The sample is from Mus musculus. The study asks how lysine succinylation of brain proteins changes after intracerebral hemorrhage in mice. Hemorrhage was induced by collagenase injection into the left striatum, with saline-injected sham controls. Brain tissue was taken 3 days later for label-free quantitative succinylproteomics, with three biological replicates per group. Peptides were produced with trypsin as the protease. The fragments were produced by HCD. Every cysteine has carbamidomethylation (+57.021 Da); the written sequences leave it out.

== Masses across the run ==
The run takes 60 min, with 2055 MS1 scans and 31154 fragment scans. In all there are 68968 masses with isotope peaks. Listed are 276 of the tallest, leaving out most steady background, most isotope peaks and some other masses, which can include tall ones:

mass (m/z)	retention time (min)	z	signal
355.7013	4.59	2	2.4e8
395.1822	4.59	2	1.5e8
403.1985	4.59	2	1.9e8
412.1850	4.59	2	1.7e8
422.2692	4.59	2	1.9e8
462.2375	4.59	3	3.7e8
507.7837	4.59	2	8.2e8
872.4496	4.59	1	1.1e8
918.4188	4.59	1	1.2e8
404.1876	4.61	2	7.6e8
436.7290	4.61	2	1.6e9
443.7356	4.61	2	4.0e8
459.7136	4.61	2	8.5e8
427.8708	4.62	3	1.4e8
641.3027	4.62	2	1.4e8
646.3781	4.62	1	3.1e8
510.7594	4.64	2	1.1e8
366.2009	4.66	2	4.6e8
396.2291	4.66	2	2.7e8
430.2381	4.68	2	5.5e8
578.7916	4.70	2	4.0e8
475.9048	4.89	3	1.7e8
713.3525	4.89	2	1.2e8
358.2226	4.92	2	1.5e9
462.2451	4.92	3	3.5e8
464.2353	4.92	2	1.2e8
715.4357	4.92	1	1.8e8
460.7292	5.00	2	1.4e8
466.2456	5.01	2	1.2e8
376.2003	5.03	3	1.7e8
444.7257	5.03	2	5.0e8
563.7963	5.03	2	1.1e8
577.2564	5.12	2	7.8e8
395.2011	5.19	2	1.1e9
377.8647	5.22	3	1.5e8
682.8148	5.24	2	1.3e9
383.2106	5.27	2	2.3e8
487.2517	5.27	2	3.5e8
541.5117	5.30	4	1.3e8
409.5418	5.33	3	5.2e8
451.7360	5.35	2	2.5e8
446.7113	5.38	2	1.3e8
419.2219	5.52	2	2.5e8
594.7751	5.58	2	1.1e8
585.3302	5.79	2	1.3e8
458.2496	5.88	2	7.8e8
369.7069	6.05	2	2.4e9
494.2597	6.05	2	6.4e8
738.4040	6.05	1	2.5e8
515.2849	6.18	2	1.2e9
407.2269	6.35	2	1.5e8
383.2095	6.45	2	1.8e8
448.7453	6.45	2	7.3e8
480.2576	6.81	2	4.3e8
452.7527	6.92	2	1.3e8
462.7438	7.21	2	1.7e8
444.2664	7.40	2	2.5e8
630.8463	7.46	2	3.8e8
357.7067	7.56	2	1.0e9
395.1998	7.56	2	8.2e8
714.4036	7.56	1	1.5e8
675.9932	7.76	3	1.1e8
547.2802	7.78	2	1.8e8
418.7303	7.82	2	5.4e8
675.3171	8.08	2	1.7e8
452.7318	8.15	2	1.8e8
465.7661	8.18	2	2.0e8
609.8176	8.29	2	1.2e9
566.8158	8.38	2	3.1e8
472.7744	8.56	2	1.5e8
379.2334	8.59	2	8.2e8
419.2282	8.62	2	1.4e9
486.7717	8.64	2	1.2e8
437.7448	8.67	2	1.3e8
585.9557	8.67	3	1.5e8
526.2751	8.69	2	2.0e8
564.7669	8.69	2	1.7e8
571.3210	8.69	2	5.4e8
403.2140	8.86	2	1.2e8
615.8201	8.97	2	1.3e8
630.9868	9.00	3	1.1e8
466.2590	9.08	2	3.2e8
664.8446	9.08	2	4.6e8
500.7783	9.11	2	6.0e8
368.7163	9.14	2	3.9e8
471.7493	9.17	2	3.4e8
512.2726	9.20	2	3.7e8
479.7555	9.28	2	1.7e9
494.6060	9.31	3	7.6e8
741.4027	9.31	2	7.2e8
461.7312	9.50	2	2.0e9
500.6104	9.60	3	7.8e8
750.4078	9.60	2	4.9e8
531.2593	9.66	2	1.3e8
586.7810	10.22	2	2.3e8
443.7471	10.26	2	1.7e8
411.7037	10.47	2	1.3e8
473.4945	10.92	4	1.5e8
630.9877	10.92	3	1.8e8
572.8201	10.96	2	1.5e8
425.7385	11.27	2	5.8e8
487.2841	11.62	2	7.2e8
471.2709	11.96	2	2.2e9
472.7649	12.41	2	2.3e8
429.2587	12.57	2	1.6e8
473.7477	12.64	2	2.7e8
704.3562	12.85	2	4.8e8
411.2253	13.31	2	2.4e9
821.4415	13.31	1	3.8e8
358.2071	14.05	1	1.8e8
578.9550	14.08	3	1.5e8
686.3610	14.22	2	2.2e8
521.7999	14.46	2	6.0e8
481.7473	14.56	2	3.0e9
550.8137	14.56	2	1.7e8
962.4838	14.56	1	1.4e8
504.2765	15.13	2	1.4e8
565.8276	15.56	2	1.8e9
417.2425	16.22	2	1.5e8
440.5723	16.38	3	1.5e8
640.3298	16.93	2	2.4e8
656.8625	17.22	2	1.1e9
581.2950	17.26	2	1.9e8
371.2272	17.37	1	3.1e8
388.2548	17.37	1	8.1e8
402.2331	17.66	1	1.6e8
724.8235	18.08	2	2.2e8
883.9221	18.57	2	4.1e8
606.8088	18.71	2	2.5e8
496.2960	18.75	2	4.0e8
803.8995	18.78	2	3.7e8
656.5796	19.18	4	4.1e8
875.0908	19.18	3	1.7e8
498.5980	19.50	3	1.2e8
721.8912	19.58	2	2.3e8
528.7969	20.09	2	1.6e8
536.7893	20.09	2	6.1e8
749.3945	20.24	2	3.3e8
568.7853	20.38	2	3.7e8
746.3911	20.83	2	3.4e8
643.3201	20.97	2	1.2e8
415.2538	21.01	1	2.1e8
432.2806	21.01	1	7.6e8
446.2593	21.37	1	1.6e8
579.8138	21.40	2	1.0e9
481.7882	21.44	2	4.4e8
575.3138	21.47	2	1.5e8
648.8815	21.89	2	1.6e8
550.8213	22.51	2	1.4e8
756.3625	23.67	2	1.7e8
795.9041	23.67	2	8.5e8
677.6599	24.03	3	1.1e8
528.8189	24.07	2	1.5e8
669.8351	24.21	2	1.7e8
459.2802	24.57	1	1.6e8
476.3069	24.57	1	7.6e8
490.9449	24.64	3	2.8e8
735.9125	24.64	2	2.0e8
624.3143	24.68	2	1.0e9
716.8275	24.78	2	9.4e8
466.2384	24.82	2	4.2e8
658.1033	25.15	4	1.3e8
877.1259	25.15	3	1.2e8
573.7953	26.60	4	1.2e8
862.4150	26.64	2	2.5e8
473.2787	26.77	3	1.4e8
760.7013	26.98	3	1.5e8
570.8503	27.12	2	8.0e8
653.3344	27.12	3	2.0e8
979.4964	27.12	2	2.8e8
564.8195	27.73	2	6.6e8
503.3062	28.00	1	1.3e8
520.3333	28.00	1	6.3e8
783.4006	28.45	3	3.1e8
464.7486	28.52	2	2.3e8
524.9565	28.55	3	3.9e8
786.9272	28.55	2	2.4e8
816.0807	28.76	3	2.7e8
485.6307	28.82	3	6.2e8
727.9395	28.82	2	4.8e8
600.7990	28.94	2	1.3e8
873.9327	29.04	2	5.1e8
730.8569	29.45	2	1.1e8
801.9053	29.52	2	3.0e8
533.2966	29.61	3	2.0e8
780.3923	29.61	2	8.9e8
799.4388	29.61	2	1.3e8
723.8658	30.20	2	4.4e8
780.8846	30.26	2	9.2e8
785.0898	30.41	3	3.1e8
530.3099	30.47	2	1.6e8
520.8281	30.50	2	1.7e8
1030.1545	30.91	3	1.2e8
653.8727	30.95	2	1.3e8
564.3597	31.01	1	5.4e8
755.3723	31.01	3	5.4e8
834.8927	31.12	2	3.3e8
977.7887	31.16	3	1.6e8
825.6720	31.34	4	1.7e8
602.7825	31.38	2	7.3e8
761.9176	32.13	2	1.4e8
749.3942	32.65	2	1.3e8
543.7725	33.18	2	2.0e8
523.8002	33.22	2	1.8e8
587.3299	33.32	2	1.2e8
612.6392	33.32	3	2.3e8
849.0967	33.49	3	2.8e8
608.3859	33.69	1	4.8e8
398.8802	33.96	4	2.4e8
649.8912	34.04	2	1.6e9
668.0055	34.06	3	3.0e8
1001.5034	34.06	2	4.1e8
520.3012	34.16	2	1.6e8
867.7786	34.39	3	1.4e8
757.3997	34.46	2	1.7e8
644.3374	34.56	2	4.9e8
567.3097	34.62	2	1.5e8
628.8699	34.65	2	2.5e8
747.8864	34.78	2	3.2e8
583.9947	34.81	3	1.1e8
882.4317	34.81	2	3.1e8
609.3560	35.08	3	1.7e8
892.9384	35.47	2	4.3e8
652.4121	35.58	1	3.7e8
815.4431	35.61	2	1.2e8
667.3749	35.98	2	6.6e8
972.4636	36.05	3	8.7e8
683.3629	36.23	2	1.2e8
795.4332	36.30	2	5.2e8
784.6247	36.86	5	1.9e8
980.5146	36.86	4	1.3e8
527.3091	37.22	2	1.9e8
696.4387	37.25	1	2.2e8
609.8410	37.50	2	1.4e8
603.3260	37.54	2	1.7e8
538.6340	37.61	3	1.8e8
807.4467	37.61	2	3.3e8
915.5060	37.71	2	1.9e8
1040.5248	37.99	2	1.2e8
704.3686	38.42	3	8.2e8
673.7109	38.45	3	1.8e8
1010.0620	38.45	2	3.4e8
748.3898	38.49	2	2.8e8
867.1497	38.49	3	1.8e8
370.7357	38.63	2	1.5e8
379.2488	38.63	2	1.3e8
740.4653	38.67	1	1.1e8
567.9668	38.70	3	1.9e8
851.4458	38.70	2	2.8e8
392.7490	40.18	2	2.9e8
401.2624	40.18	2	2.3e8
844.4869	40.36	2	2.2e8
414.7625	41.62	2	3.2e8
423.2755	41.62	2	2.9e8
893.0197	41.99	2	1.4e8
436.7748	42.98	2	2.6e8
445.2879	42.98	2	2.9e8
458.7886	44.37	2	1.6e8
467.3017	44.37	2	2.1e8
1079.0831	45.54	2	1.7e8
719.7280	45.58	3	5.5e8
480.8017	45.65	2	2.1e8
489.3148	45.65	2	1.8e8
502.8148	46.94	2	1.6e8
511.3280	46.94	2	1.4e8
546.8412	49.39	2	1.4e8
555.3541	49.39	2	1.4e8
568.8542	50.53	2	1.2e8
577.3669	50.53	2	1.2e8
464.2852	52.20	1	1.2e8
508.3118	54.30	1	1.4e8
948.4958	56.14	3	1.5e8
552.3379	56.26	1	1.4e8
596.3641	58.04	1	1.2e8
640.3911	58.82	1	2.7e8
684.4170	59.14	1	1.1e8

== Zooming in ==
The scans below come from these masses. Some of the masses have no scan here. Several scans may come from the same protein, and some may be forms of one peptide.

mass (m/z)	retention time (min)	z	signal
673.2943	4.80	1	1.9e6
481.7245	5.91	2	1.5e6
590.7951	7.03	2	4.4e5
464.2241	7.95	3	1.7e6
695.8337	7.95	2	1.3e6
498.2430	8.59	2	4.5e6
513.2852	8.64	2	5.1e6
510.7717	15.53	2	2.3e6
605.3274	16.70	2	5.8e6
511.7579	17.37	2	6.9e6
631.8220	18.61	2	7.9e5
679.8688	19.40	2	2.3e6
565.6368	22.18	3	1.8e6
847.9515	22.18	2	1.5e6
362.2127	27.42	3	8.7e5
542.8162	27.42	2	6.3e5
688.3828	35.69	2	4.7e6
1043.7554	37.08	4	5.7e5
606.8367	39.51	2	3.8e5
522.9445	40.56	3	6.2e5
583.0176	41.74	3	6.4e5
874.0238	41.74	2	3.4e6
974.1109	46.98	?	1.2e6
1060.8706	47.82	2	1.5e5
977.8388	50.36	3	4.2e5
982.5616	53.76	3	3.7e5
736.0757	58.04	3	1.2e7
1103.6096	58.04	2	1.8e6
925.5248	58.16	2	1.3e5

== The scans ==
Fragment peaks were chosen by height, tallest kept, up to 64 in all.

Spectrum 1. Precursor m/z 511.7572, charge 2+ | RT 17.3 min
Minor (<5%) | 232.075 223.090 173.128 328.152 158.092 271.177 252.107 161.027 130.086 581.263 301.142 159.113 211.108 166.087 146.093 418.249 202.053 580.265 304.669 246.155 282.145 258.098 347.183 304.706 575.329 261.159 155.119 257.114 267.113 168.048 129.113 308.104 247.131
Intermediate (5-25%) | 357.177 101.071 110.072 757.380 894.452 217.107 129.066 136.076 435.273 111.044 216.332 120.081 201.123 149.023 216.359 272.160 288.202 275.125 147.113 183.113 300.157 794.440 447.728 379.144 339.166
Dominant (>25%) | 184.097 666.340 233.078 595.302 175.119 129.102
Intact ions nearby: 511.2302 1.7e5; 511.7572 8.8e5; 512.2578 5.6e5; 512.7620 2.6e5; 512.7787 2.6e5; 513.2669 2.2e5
Sequence: GAK(+100.02)ACFLR (probable, 95%)
Annotated peaks: {"101.071": "a2", "120.081": "imm F", "129.066": "b2", "129.113": "imm R", "158.092": "y1-NH3", "175.119": "y1", "232.075": "internal-AC", "261.159": "internal-FL", "271.177": "y2-NH3", "272.160": "internal-AK(+100.02)-CO", "288.202": "y2", "300.157": "internal-AK(+100.02)", "308.104": "internal-CF", "339.166": "b3-H2O", "357.177": "b3", "379.144": "internal-ACF", "418.249": "y3-NH3", "435.273": "y3", "447.728": "y6^2+", "595.302": "y4", "666.340": "y5", "894.452": "y6"}

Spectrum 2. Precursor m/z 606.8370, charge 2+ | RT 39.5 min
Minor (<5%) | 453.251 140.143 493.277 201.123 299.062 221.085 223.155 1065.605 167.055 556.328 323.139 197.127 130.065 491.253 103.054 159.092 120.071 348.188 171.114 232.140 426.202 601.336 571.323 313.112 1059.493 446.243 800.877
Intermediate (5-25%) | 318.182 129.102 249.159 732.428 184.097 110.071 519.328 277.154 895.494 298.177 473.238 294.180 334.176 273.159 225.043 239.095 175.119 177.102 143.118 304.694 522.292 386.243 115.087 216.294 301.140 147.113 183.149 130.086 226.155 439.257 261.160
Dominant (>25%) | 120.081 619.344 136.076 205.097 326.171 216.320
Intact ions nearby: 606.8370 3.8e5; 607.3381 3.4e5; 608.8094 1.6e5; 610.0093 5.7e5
Sequence: FGLYLPK(+100.02)FK (secure, 99%)
Annotated peaks: {"120.081": "imm F", "129.102": "y1-H2O", "130.086": "y1-NH3", "136.076": "imm Y", "143.118": "internal-GL-CO", "147.113": "y1", "171.114": "internal-GL", "177.102": "a2", "205.097": "b2", "277.154": "y2-NH3", "294.180": "y2", "298.177": "internal-PK(+100.02)-CO", "318.182": "b3", "326.171": "internal-PK(+100.02)", "334.176": "internal-GLY", "439.257": "internal-LPK(+100.02)", "473.238": "internal-PK(+100.02)F", "522.292": "y3", "601.336": "y4-H2O", "619.344": "y4", "732.428": "y5", "895.494": "y6", "1065.605": "y8"}

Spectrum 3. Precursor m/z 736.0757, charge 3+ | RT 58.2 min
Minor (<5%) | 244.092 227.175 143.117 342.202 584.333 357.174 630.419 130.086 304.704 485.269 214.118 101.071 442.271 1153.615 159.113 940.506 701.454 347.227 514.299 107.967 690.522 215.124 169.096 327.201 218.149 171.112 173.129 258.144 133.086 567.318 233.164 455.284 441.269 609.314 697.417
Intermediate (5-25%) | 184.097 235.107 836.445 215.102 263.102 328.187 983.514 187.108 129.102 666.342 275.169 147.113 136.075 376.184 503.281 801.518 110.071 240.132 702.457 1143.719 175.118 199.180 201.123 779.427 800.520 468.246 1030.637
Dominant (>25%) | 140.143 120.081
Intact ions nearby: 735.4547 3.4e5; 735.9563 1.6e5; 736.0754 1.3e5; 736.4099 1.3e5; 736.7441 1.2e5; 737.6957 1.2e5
Sequence: VSALNVLQDLGLFGLYK(+100.02)GAK (secure, 99%)
Annotated peaks: {"101.071": "imm Q", "120.081": "imm F", "129.102": "y1-H2O", "130.086": "y1-NH3", "136.075": "imm Y", "147.113": "y1", "159.113": "a2", "169.096": "b2-H2O", "187.108": "b2", "201.123": "y2-NH3", "218.149": "y2", "240.132": "b3-H2O", "258.144": "b3", "275.169": "y3", "327.201": "internal-LNV", "357.174": "internal-LQD", "468.246": "b5-NH3", "485.269": "b5", "503.281": "y4", "567.318": "b6-NH3", "584.333": "b6", "666.342": "y5", "697.417": "b7", "779.427": "y6", "836.445": "y7", "940.506": "b9", "983.514": "y8", "1153.615": "y10"}

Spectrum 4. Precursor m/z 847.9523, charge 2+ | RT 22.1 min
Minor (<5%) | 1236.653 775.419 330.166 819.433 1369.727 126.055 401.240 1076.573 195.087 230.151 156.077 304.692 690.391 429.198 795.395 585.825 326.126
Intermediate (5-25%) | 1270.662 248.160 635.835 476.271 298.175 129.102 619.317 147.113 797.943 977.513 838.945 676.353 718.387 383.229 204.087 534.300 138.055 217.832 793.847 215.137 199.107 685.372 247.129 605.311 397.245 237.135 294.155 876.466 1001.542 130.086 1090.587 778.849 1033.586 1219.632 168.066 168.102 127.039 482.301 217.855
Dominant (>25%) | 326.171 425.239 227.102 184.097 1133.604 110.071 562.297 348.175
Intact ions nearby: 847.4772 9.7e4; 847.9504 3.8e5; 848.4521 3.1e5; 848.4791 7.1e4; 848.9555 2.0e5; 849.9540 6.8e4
Sequence: KQQYGITTRTEELK (uncertain, 50%); alternatively none of these (uncertain, 50%)
Annotated peaks: {"129.102": "y1-H2O", "130.086": "y1-NH3", "147.113": "y1", "605.311": "b5", "619.317": "y5", "718.387": "b6", "775.419": "y6", "819.433": "b7", "838.945": "prec-H2O^2+", "876.466": "y7", "977.513": "y8", "1076.573": "b9", "1090.587": "y9"}

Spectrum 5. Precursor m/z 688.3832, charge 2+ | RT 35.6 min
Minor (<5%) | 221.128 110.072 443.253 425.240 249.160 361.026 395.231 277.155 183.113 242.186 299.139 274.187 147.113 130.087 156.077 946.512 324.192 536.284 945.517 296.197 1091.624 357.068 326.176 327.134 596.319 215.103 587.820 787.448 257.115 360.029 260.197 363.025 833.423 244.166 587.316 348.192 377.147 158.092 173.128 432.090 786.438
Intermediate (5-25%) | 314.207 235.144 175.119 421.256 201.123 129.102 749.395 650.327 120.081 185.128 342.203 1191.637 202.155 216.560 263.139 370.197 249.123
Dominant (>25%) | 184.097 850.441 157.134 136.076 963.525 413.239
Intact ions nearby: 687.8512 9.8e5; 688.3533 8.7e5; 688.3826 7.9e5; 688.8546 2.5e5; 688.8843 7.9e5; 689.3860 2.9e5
Sequence: AIK(+100.02)LTVNDFVR (secure, 99%)
Annotated peaks: {"120.081": "imm F", "157.134": "a2", "158.092": "y1-NH3", "173.128": "internal-TV-CO", "175.119": "y1", "183.113": "internal-TV-H2O", "185.128": "b2", "201.123": "internal-TV", "274.187": "y2", "296.197": "internal-LTV-H2O", "314.207": "internal-LTV", "342.203": "internal-IK(+100.02)", "377.147": "internal-NDF", "395.231": "b3-H2O", "413.239": "b3", "421.256": "y3", "425.240": "internal-K(+100.02)LT-H2O", "443.253": "internal-K(+100.02)LT", "536.284": "y4", "587.316": "y9-H2O^2+", "587.820": "y9-H2O^2+ 13C", "596.319": "y9^2+", "650.327": "y5", "749.395": "y6", "850.441": "y7", "945.517": "y8-H2O", "946.512": "y8-H2O 13C", "963.525": "y8", "1191.637": "y9"}

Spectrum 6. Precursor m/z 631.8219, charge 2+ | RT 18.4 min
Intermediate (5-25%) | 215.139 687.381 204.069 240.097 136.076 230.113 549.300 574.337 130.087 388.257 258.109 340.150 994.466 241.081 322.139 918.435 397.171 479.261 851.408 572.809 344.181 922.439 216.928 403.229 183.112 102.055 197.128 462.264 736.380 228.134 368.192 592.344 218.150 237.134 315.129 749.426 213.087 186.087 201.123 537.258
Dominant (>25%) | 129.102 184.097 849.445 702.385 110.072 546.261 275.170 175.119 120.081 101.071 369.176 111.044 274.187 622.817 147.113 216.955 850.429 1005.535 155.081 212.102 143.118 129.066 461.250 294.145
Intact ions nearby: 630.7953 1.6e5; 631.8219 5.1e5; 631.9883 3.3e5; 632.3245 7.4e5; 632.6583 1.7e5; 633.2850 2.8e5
Sequence: QEGVFAK(+100.02)EVR (secure, 99%)
Annotated peaks: {"101.071": "a1", "102.055": "imm E", "120.081": "imm F", "175.119": "y1", "230.113": "a2", "240.097": "b2-H2O", "241.081": "b2-NH3", "258.109": "b2", "274.187": "y2", "315.129": "b3", "397.171": "b4-NH3", "403.229": "y3", "622.817": "prec-H2O^2+", "849.445": "y6", "1005.535": "y8"}

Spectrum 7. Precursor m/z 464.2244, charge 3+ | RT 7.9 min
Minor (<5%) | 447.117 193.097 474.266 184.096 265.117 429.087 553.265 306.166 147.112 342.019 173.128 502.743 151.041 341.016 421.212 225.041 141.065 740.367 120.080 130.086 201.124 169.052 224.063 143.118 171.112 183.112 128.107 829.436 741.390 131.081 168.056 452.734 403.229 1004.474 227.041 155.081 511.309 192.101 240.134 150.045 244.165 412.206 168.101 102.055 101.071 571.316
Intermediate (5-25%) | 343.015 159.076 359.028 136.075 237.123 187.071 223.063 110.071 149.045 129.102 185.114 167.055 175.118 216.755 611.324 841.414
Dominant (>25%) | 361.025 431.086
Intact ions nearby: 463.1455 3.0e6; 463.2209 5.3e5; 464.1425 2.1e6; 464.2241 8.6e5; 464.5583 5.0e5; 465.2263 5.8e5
Sequence: DAVTYTEHAK(+100.02)R (secure, 99%)
Annotated peaks: {"102.055": "imm E", "110.071": "imm H", "136.075": "imm Y", "159.076": "a2", "175.118": "y1", "187.071": "b2", "306.166": "y4^2+", "403.229": "y2", "412.206": "y6-H2O^2+", "421.212": "y6^2+", "474.266": "y3", "502.743": "y7^2+", "553.265": "y8^2+", "611.324": "y4", "740.367": "y5", "841.414": "y6", "1004.474": "y7"}

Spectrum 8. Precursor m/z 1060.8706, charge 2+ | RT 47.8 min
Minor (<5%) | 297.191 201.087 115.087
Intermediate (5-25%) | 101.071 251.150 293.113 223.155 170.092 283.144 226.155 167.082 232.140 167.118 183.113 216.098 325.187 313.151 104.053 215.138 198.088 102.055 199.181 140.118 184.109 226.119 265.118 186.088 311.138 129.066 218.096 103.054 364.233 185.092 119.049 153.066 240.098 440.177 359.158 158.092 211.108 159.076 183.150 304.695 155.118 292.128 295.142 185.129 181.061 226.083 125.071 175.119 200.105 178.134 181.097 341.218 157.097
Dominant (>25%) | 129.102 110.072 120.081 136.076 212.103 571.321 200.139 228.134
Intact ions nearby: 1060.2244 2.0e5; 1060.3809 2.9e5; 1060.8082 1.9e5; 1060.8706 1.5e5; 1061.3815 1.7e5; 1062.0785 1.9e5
Sequence: no confident match

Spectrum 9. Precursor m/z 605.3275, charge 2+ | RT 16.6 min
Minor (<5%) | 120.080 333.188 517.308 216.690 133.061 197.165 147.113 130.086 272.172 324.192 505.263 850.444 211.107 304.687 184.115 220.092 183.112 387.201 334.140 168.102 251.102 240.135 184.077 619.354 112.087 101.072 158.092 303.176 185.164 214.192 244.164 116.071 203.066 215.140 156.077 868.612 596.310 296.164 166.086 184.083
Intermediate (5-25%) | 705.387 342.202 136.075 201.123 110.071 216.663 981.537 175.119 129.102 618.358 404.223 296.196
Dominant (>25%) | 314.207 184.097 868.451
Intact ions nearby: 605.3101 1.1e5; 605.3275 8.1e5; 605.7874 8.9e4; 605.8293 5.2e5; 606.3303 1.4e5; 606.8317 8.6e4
Sequence: K(+100.02)IYSTLAGTR (secure, 99%)
Annotated peaks: {"112.087": "imm R-NH3", "136.075": "imm Y", "158.092": "y1-NH3", "175.119": "y1", "201.123": "a1", "215.140": "internal-TL", "251.102": "internal-YS", "314.207": "a2", "324.192": "b2-H2O", "333.188": "y3", "342.202": "b2", "387.201": "y4-NH3", "404.223": "y4", "505.263": "b3", "517.308": "y5", "618.358": "y6", "705.387": "y7", "850.444": "y8-H2O", "868.451": "y8", "981.537": "y9"}

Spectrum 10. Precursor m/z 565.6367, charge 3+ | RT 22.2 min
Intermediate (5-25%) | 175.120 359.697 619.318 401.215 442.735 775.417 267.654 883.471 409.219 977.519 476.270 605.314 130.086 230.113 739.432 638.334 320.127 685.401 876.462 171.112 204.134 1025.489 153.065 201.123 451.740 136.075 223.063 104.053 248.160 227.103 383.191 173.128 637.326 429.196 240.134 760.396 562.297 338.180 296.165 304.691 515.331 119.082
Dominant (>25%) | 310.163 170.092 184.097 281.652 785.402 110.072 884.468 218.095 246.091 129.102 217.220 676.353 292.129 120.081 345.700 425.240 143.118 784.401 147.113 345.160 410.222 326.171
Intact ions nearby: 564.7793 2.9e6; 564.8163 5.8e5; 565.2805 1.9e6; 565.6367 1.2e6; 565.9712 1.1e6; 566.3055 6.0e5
Sequence: KQQYGITTRTEELK (outside chance, 25%); alternatively none of these (favoured, 75%)
Annotated peaks: {"120.081": "b2-H2O^2+", "129.102": "y1-H2O", "130.086": "y1-NH3", "136.075": "imm Y", "147.113": "y1", "240.134": "b2-NH3", "310.163": "y5^2+", "359.697": "b6^2+", "401.215": "b7-H2O^2+", "410.222": "b7^2+", "451.740": "b8-H2O^2+", "605.314": "b5", "619.318": "y5", "775.417": "y6", "876.462": "y7", "977.519": "y8"}

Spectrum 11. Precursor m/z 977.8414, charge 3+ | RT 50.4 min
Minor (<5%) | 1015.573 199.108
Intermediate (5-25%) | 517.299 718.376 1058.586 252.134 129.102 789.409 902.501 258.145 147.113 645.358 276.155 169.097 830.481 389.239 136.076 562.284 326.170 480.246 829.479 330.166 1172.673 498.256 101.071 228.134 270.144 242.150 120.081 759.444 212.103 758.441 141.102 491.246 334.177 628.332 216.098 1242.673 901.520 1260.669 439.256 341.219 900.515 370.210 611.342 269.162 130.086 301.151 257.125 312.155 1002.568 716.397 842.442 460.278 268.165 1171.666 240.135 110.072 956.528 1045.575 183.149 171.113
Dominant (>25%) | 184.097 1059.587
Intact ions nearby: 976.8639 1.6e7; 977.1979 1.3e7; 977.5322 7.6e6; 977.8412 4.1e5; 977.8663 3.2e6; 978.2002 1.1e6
Sequence: YLGLYNDPNSNPK(+100.02)IVQLLAGVADQTK (probable, 90%)
Annotated peaks: {"101.071": "imm Q", "129.102": "y1-H2O", "130.086": "y1-NH3", "136.076": "imm Y", "147.113": "y1", "334.177": "b3", "491.246": "y4", "562.284": "y5", "718.376": "y7", "789.409": "y8", "902.501": "y9", "1015.573": "y10"}

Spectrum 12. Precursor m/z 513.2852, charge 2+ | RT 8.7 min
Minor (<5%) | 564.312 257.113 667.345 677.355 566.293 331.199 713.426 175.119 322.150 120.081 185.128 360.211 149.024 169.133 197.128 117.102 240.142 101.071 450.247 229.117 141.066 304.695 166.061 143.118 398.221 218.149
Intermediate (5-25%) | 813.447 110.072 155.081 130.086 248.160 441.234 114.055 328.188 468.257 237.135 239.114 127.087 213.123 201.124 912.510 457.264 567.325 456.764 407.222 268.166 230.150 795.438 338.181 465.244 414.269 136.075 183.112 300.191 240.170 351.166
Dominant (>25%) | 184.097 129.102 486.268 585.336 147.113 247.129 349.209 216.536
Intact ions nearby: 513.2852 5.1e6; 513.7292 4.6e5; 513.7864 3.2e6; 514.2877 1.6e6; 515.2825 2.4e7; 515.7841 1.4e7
Sequence: (+42.01)-AVK(+100.02)VHTTK (secure, 99%)
Annotated peaks: {"110.072": "imm H", "114.055": "b1", "129.102": "y1-H2O", "130.086": "y1-NH3", "147.113": "y1", "185.128": "a2", "213.123": "b2", "230.150": "y2-H2O", "237.135": "internal-VH", "239.114": "internal-HT", "248.160": "y2", "300.191": "internal-VK(+100.02)-CO", "328.188": "internal-VK(+100.02)", "331.199": "y3-H2O", "338.181": "internal-VHT", "349.209": "y3", "398.221": "y6-H2O^2+", "441.234": "b3", "456.764": "y7^2+", "457.264": "y7^2+ 13C", "465.244": "internal-K(+100.02)VH", "468.257": "y4-H2O", "486.268": "y4", "564.312": "internal-VK(+100.02)VH", "566.293": "internal-K(+100.02)VHT", "567.325": "y5-H2O", "585.336": "y5", "677.355": "b5", "795.438": "y6-H2O", "813.447": "y6", "912.510": "y7"}

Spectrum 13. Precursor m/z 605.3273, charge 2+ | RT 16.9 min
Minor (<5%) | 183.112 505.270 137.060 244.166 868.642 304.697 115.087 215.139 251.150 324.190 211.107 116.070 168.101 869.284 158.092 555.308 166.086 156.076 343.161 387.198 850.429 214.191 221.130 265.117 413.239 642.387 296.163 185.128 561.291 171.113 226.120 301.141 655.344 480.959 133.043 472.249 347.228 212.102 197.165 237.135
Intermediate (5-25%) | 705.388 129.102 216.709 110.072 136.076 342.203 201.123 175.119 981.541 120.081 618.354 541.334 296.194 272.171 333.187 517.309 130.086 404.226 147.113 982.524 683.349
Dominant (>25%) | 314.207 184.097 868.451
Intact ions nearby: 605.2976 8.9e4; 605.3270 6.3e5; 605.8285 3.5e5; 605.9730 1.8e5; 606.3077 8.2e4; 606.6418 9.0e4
The same precursor as scan 9 and at about the same time. Recurring here: scan 9's y1, y3, y4, y5, y6, y7, y8 and y9.
Sequence: K(+100.02)IYSTLAGTR (secure, 99%)
Annotated peaks: {"136.076": "imm Y", "158.092": "y1-NH3", "175.119": "y1", "185.128": "internal-LA", "201.123": "a1", "215.139": "internal-TL", "314.207": "a2", "324.190": "b2-H2O", "333.187": "y3", "342.203": "b2", "387.198": "y4-NH3", "404.226": "y4", "505.270": "b3", "517.309": "y5", "618.354": "y6", "705.388": "y7", "868.451": "y8", "981.541": "y9"}

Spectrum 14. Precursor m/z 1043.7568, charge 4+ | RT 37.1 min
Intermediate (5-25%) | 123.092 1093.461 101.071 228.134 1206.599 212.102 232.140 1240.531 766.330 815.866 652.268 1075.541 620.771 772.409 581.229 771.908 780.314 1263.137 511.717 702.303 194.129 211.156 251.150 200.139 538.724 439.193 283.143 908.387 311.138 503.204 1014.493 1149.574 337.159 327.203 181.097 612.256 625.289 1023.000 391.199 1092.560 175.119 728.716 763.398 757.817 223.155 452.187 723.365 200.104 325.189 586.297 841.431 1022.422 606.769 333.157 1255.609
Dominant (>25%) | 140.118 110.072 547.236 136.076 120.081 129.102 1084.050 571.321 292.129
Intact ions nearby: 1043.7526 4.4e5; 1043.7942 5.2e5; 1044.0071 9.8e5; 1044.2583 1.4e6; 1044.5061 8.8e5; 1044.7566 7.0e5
Sequence: unknown

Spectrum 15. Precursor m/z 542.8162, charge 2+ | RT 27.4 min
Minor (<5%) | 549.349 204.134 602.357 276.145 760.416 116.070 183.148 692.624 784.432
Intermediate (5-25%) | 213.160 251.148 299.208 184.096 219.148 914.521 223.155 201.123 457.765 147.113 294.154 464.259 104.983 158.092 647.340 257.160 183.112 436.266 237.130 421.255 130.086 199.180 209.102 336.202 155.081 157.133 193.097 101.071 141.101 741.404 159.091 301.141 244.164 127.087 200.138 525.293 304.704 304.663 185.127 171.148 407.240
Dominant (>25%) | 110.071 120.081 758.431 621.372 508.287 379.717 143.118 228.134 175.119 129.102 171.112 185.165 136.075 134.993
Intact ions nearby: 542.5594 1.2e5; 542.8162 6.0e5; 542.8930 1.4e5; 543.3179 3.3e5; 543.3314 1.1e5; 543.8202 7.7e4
Sequence: GLGVHLSFVR (secure, 99%)
Annotated peaks: {"110.071": "imm H", "120.081": "imm F", "143.118": "a2", "158.092": "y1-NH3", "171.112": "b2", "175.119": "y1", "183.112": "internal-LS-H2O", "200.138": "a3", "201.123": "internal-LS", "223.155": "internal-HL-CO", "228.134": "b3", "251.148": "internal-HL", "257.160": "y2-NH3", "294.154": "internal-GVH", "379.717": "y6^2+", "407.240": "internal-LGVH", "421.255": "y3", "436.266": "a5", "457.765": "y8^2+", "464.259": "b5", "508.287": "y4", "621.372": "y5", "741.404": "y6-NH3", "758.431": "y6", "914.521": "y8"}

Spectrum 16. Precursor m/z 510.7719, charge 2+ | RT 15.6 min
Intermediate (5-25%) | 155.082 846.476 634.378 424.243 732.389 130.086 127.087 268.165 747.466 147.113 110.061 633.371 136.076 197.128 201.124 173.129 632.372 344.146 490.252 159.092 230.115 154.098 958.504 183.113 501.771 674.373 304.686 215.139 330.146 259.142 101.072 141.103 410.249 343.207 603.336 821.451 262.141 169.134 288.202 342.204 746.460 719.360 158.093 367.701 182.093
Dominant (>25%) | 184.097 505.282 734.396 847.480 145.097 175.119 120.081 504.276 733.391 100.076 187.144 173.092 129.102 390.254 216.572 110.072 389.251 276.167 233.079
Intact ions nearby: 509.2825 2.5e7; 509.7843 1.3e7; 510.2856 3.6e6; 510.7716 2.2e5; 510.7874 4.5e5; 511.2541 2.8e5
Sequence: QAFALK(+100.02)DK (probable, 90%)
Annotated peaks: {"101.072": "a1", "120.081": "imm F", "129.102": "y1-H2O", "130.086": "y1-NH3", "147.113": "y1", "182.093": "b2-H2O", "262.141": "y2", "330.146": "b3-NH3", "490.252": "y3", "501.771": "prec-H2O^2+", "603.336": "y4", "674.373": "y5"}

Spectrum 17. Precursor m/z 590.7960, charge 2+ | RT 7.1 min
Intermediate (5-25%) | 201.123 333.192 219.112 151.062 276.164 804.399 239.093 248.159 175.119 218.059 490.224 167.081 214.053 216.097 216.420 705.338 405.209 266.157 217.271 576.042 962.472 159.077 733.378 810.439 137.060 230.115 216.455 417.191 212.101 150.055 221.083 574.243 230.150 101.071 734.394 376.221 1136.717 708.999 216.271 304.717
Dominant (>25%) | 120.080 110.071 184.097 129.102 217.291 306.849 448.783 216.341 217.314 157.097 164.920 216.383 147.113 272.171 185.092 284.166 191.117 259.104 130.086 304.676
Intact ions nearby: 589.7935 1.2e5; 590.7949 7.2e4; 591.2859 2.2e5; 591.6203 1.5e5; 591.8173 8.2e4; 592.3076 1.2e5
Sequence: FASAAK(+100.02)EGATK (secure, 99%)
Annotated peaks: {"120.080": "imm F", "129.102": "y1-H2O", "130.086": "y1-NH3", "147.113": "y1", "191.117": "a2", "219.112": "b2", "230.150": "y2-H2O", "248.159": "y2", "376.221": "y4", "733.378": "y6", "804.399": "y7", "962.472": "y9"}

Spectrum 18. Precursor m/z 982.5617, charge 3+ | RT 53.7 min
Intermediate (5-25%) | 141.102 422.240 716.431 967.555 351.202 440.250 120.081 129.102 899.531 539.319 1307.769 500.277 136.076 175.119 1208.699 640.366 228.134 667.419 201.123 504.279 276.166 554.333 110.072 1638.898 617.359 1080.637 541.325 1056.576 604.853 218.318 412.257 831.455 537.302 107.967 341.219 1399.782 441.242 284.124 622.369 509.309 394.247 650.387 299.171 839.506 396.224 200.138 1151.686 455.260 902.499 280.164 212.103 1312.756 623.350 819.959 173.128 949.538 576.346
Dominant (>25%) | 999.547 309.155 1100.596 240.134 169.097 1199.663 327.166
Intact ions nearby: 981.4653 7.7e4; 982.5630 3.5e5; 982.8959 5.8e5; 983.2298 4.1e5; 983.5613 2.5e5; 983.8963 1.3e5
Sequence: VGGINLLTAGALAGVPAASLVTPADVIK(+100.02)TR (secure, 99%)
Annotated peaks: {"129.102": "a2", "141.102": "internal-PA-CO", "169.097": "internal-PA", "173.128": "internal-SL-CO", "175.119": "y1", "200.138": "internal-IN-CO", "201.123": "internal-SL", "228.134": "internal-IN", "240.134": "internal-PAA", "276.166": "y2", "284.124": "internal-PAD", "327.166": "internal-PAAS", "341.219": "internal-INL", "440.250": "internal-PAASL", "441.242": "b5", "500.277": "y8^2+", "504.279": "y3", "537.302": "b6-NH3", "539.319": "internal-PAASLV", "554.333": "b6", "617.359": "y4", "650.387": "b7-NH3", "667.419": "b7", "716.431": "y5", "819.959": "y15^2+", "831.455": "y6", "839.506": "b9", "902.499": "y7", "949.538": "b11-H2O", "967.555": "b11", "999.547": "y8", "1080.637": "b12", "1100.596": "y9", "1151.686": "b13", "1199.663": "y10", "1208.699": "b14", "1307.769": "b15", "1312.756": "y11", "1399.782": "y12", "1638.898": "y15"}

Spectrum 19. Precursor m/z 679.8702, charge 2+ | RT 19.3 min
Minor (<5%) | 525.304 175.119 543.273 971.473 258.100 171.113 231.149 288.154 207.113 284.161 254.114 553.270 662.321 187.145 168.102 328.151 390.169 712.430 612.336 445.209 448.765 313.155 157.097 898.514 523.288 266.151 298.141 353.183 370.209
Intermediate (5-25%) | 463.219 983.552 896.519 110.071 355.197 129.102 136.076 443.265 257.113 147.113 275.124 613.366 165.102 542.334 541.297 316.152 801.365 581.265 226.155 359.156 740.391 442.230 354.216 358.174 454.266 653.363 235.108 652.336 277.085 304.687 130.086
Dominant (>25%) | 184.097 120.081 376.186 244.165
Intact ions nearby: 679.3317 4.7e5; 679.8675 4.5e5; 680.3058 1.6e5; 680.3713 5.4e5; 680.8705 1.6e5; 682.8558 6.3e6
Sequence: FK(+100.02)SPSVAVAQPK (secure, 99%)
Annotated peaks: {"120.081": "imm F", "129.102": "y1-H2O", "130.086": "y1-NH3", "147.113": "y1", "171.113": "internal-VA", "226.155": "y2-H2O", "244.165": "y2", "266.151": "internal-PSV-H2O", "284.161": "internal-PSV", "288.154": "internal-K(+100.02)S-CO", "298.141": "internal-K(+100.02)S-H2O", "316.152": "internal-K(+100.02)S", "354.216": "y3-H2O", "355.197": "y3-NH3", "358.174": "b2-H2O", "359.156": "b2-NH3", "370.209": "internal-AVAQ", "376.186": "b2", "443.265": "y4", "445.209": "b3-H2O", "448.765": "y9^2+", "454.266": "internal-PSVAV", "463.219": "b3", "525.304": "y5-NH3", "542.334": "y5", "613.366": "y6", "712.430": "y7", "896.519": "y9", "983.552": "y10"}

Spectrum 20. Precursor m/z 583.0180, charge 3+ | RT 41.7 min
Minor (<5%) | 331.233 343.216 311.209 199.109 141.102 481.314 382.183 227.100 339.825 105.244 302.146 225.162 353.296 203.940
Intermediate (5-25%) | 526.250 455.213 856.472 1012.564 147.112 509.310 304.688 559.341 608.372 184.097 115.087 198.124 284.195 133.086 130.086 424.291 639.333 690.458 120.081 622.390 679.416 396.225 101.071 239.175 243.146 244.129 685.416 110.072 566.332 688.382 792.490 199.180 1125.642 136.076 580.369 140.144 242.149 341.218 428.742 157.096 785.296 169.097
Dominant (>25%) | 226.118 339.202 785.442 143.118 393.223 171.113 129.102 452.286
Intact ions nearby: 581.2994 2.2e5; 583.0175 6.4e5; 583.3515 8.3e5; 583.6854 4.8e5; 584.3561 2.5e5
Sequence: GLIPQLIGVAPEK(+100.02)AIK (probable, 85%); alternatively GLLPQLLGVAPEK(+100.02)AIK (outside chance, 10%)
The I/L forms fit the peaks equally well.
Annotated peaks under the best match: {"101.071": "imm Q", "129.102": "y1-H2O", "130.086": "y1-NH3", "143.118": "a2", "147.112": "y1", "171.113": "b2", "284.195": "b3", "331.233": "y3", "339.202": "internal-IPQ", "341.218": "internal-IGVA", "393.223": "y6^2+", "428.742": "y7^2+", "452.286": "internal-LIPQ", "455.213": "internal-PEK(+100.02)", "481.314": "a5", "509.310": "b5", "526.250": "internal-APEK(+100.02)", "559.341": "y4", "608.372": "internal-PQLIGV", "622.390": "b6", "639.333": "internal-PEK(+100.02)AI", "688.382": "y5", "785.442": "y6", "792.490": "b8", "856.472": "y7", "1012.564": "y9", "1125.642": "y10"}

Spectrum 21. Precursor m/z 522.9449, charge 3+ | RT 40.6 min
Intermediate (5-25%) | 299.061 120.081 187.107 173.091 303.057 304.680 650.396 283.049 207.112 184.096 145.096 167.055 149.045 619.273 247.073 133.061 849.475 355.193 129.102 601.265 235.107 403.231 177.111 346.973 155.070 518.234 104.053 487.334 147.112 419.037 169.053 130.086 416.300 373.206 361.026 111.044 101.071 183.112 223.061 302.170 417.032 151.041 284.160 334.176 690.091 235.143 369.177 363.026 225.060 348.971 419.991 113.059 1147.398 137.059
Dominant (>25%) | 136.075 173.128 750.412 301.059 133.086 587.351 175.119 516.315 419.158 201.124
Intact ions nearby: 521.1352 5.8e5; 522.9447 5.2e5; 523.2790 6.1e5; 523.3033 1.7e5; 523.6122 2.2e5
Sequence: TVTAMDVVYALK(+100.02)R (secure, 99%)
Annotated peaks: {"104.053": "imm M", "136.075": "imm Y", "145.096": "internal-TA-CO", "173.091": "internal-TA", "173.128": "a2", "175.119": "y1", "183.112": "b2-H2O", "201.124": "b2", "207.112": "internal-YA-CO", "235.107": "internal-YA", "247.073": "internal-MD", "284.160": "b3-H2O", "302.170": "b3", "334.176": "internal-VYA", "355.193": "b4-H2O", "373.206": "b4", "403.231": "y2", "419.158": "internal-TAMD", "516.315": "y3", "587.351": "y4", "601.265": "b6-H2O", "619.273": "b6", "750.412": "y5", "849.475": "y6"}

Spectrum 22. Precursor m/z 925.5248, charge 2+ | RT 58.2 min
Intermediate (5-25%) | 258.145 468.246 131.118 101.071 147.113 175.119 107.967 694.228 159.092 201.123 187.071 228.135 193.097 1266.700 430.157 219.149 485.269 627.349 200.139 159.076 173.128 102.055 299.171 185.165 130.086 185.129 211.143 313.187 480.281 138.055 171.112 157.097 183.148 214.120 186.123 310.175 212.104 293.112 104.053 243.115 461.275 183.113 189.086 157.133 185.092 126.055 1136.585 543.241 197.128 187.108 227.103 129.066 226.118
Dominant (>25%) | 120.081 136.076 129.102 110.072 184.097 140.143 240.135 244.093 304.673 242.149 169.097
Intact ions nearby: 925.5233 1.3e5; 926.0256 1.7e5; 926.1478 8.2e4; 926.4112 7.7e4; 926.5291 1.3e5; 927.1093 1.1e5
Compared with scan 3, this peptide measures about 356.17 Da lighter. The peaks in common include scan 3's b2, b3, b5 and y1. Shifted by that mass: that scan's y5 to 310.175 (y2 here), y7 to 480.281 (y4 here), y8 to 627.349 (y5 here).
Sequence: VSALNVLQDLGLFGLYK (secure, 99%)
Annotated peaks: {"101.071": "imm Q", "120.081": "imm F", "129.102": "y1-H2O", "130.086": "y1-NH3", "136.076": "imm Y", "147.113": "y1", "169.097": "b2-H2O", "187.108": "b2", "240.135": "b3-H2O", "258.145": "b3", "299.171": "internal-ALN", "310.175": "y2", "468.246": "b5-NH3", "480.281": "y4", "485.269": "b5", "627.349": "y5", "1136.585": "y10-NH3", "1266.700": "y11"}

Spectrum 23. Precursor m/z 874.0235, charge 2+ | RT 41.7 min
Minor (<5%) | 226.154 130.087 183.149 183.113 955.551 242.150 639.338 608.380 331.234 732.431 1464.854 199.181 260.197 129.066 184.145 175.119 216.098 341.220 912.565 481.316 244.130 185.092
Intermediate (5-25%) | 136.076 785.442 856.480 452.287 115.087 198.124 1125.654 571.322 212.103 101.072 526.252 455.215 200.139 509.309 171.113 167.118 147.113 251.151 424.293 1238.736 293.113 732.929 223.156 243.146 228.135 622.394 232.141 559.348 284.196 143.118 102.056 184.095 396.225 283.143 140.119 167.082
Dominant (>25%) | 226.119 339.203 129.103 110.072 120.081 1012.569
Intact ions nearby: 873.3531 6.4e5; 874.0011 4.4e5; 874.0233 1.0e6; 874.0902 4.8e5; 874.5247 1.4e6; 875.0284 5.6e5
Same neutral mass as scan 20, in a different charge state and at about the same time. Recurring here: that scan's b6, y1, y3, y4, y6, y7, y9 and y10.
Sequence: GLIPQLIGVAPEK(+100.02)AIK (probable, 85%); alternatively GLLPQLLGVAPEK(+100.02)AIK (outside chance, 10%)
The I/L forms fit the peaks equally well.
Annotated peaks under the best match: {"101.072": "imm Q", "102.056": "imm E", "129.103": "y1-H2O", "130.087": "y1-NH3", "143.118": "a2", "147.113": "y1", "171.113": "b2", "228.135": "internal-GVA", "260.197": "y2", "284.196": "b3", "331.234": "y3", "339.203": "internal-IPQ", "341.220": "internal-IGVA", "452.287": "internal-LIPQ", "455.215": "internal-PEK(+100.02)", "481.316": "a5", "509.309": "b5", "526.252": "internal-APEK(+100.02)", "559.348": "y4", "608.380": "internal-PQLIGV", "622.394": "b6", "639.338": "internal-PEK(+100.02)AI", "732.431": "y13^2+", "732.929": "y13^2+ 13C", "785.442": "y6", "856.480": "y7", "955.551": "y8", "1012.569": "y9", "1125.654": "y10", "1238.736": "y11"}

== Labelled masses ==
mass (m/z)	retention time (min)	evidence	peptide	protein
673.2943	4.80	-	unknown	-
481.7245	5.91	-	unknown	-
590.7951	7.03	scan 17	FASAAK(+100.02)EGATK	Arfgap1
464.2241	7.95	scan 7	DAVTYTEHAK(+100.02)R	H4c1
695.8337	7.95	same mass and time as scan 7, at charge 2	DAVTYTEHAK(+100.02)R	H4c1
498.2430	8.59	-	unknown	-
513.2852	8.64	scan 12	(+42.01)-AVK(+100.02)VHTTK	Slc25a12
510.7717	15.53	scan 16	QAFALK(+100.02)DK	Slc25a12
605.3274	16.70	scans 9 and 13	K(+100.02)IYSTLAGTR	Slc25a12
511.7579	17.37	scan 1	GAK(+100.02)ACFLR	Slc25a12 (or a close relative)
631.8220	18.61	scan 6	QEGVFAK(+100.02)EVR	Fasn
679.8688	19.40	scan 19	FK(+100.02)SPSVAVAQPK	Slc25a12
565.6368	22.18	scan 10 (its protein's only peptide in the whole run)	KQQYGITTRTEELK (only a guess)	Golt1b, if the peptide is right (rests on one peptide)
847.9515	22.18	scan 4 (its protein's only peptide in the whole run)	KQQYGITTRTEELK (uncertain)	Golt1b, if the peptide is right (rests on one peptide)
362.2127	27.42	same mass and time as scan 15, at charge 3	GLGVHLSFVR	Arfgap1
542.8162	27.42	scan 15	GLGVHLSFVR	Arfgap1
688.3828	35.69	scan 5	AIK(+100.02)LTVNDFVR	Slc25a12 (or a close relative)
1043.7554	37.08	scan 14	unknown	-
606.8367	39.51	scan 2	FGLYLPK(+100.02)FK	Slc25a12
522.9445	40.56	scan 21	TVTAMDVVYALK(+100.02)R	H4c1
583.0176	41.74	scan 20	GLIPQLIGVAPEK(+100.02)AIK	Slc25a12 (or a close relative)
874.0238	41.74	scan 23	GLIPQLIGVAPEK(+100.02)AIK	Slc25a12 (or a close relative)
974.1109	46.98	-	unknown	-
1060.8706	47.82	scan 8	unknown	-
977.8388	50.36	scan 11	YLGLYNDPNSNPK(+100.02)IVQLLAGVADQTK	Slc25a12
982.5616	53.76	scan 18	VGGINLLTAGALAGVPAASLVTPADVIK(+100.02)TR	Slc25a12
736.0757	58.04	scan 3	VSALNVLQDLGLFGLYK(+100.02)GAK	Slc25a12
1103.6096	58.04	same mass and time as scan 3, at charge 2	VSALNVLQDLGLFGLYK(+100.02)GAK	Slc25a12
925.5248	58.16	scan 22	VSALNVLQDLGLFGLYK	Slc25a12

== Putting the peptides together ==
- Scans 1, 2, 3, 5, 9, 11, 12, 13, 16, 18, 19, 20, 22 and 23: 12 peptides of Electrogenic aspartate/glutamate antiporter SLC25A12, mitochondrial (Slc25a12, Q8BH59). These scans cover residues 2-9, 43-68, 164-171, 234-243, 391-414, 466-490, 516-545 and 653-671 of its 677 residues. 3 of the peptides could also come from a close relative.
- Scans 7 and 21: 2 peptides of Histone H4 (H4c1, P62806). These scans cover residues 69-79 and 81-93 of its 103 residues.
- Scans 15 and 17: 2 peptides of ADP-ribosylation factor GTPase-activating protein 1 (Arfgap1, Q9EPJ9). These scans cover residues 51-60 and 221-231 of its 414 residues.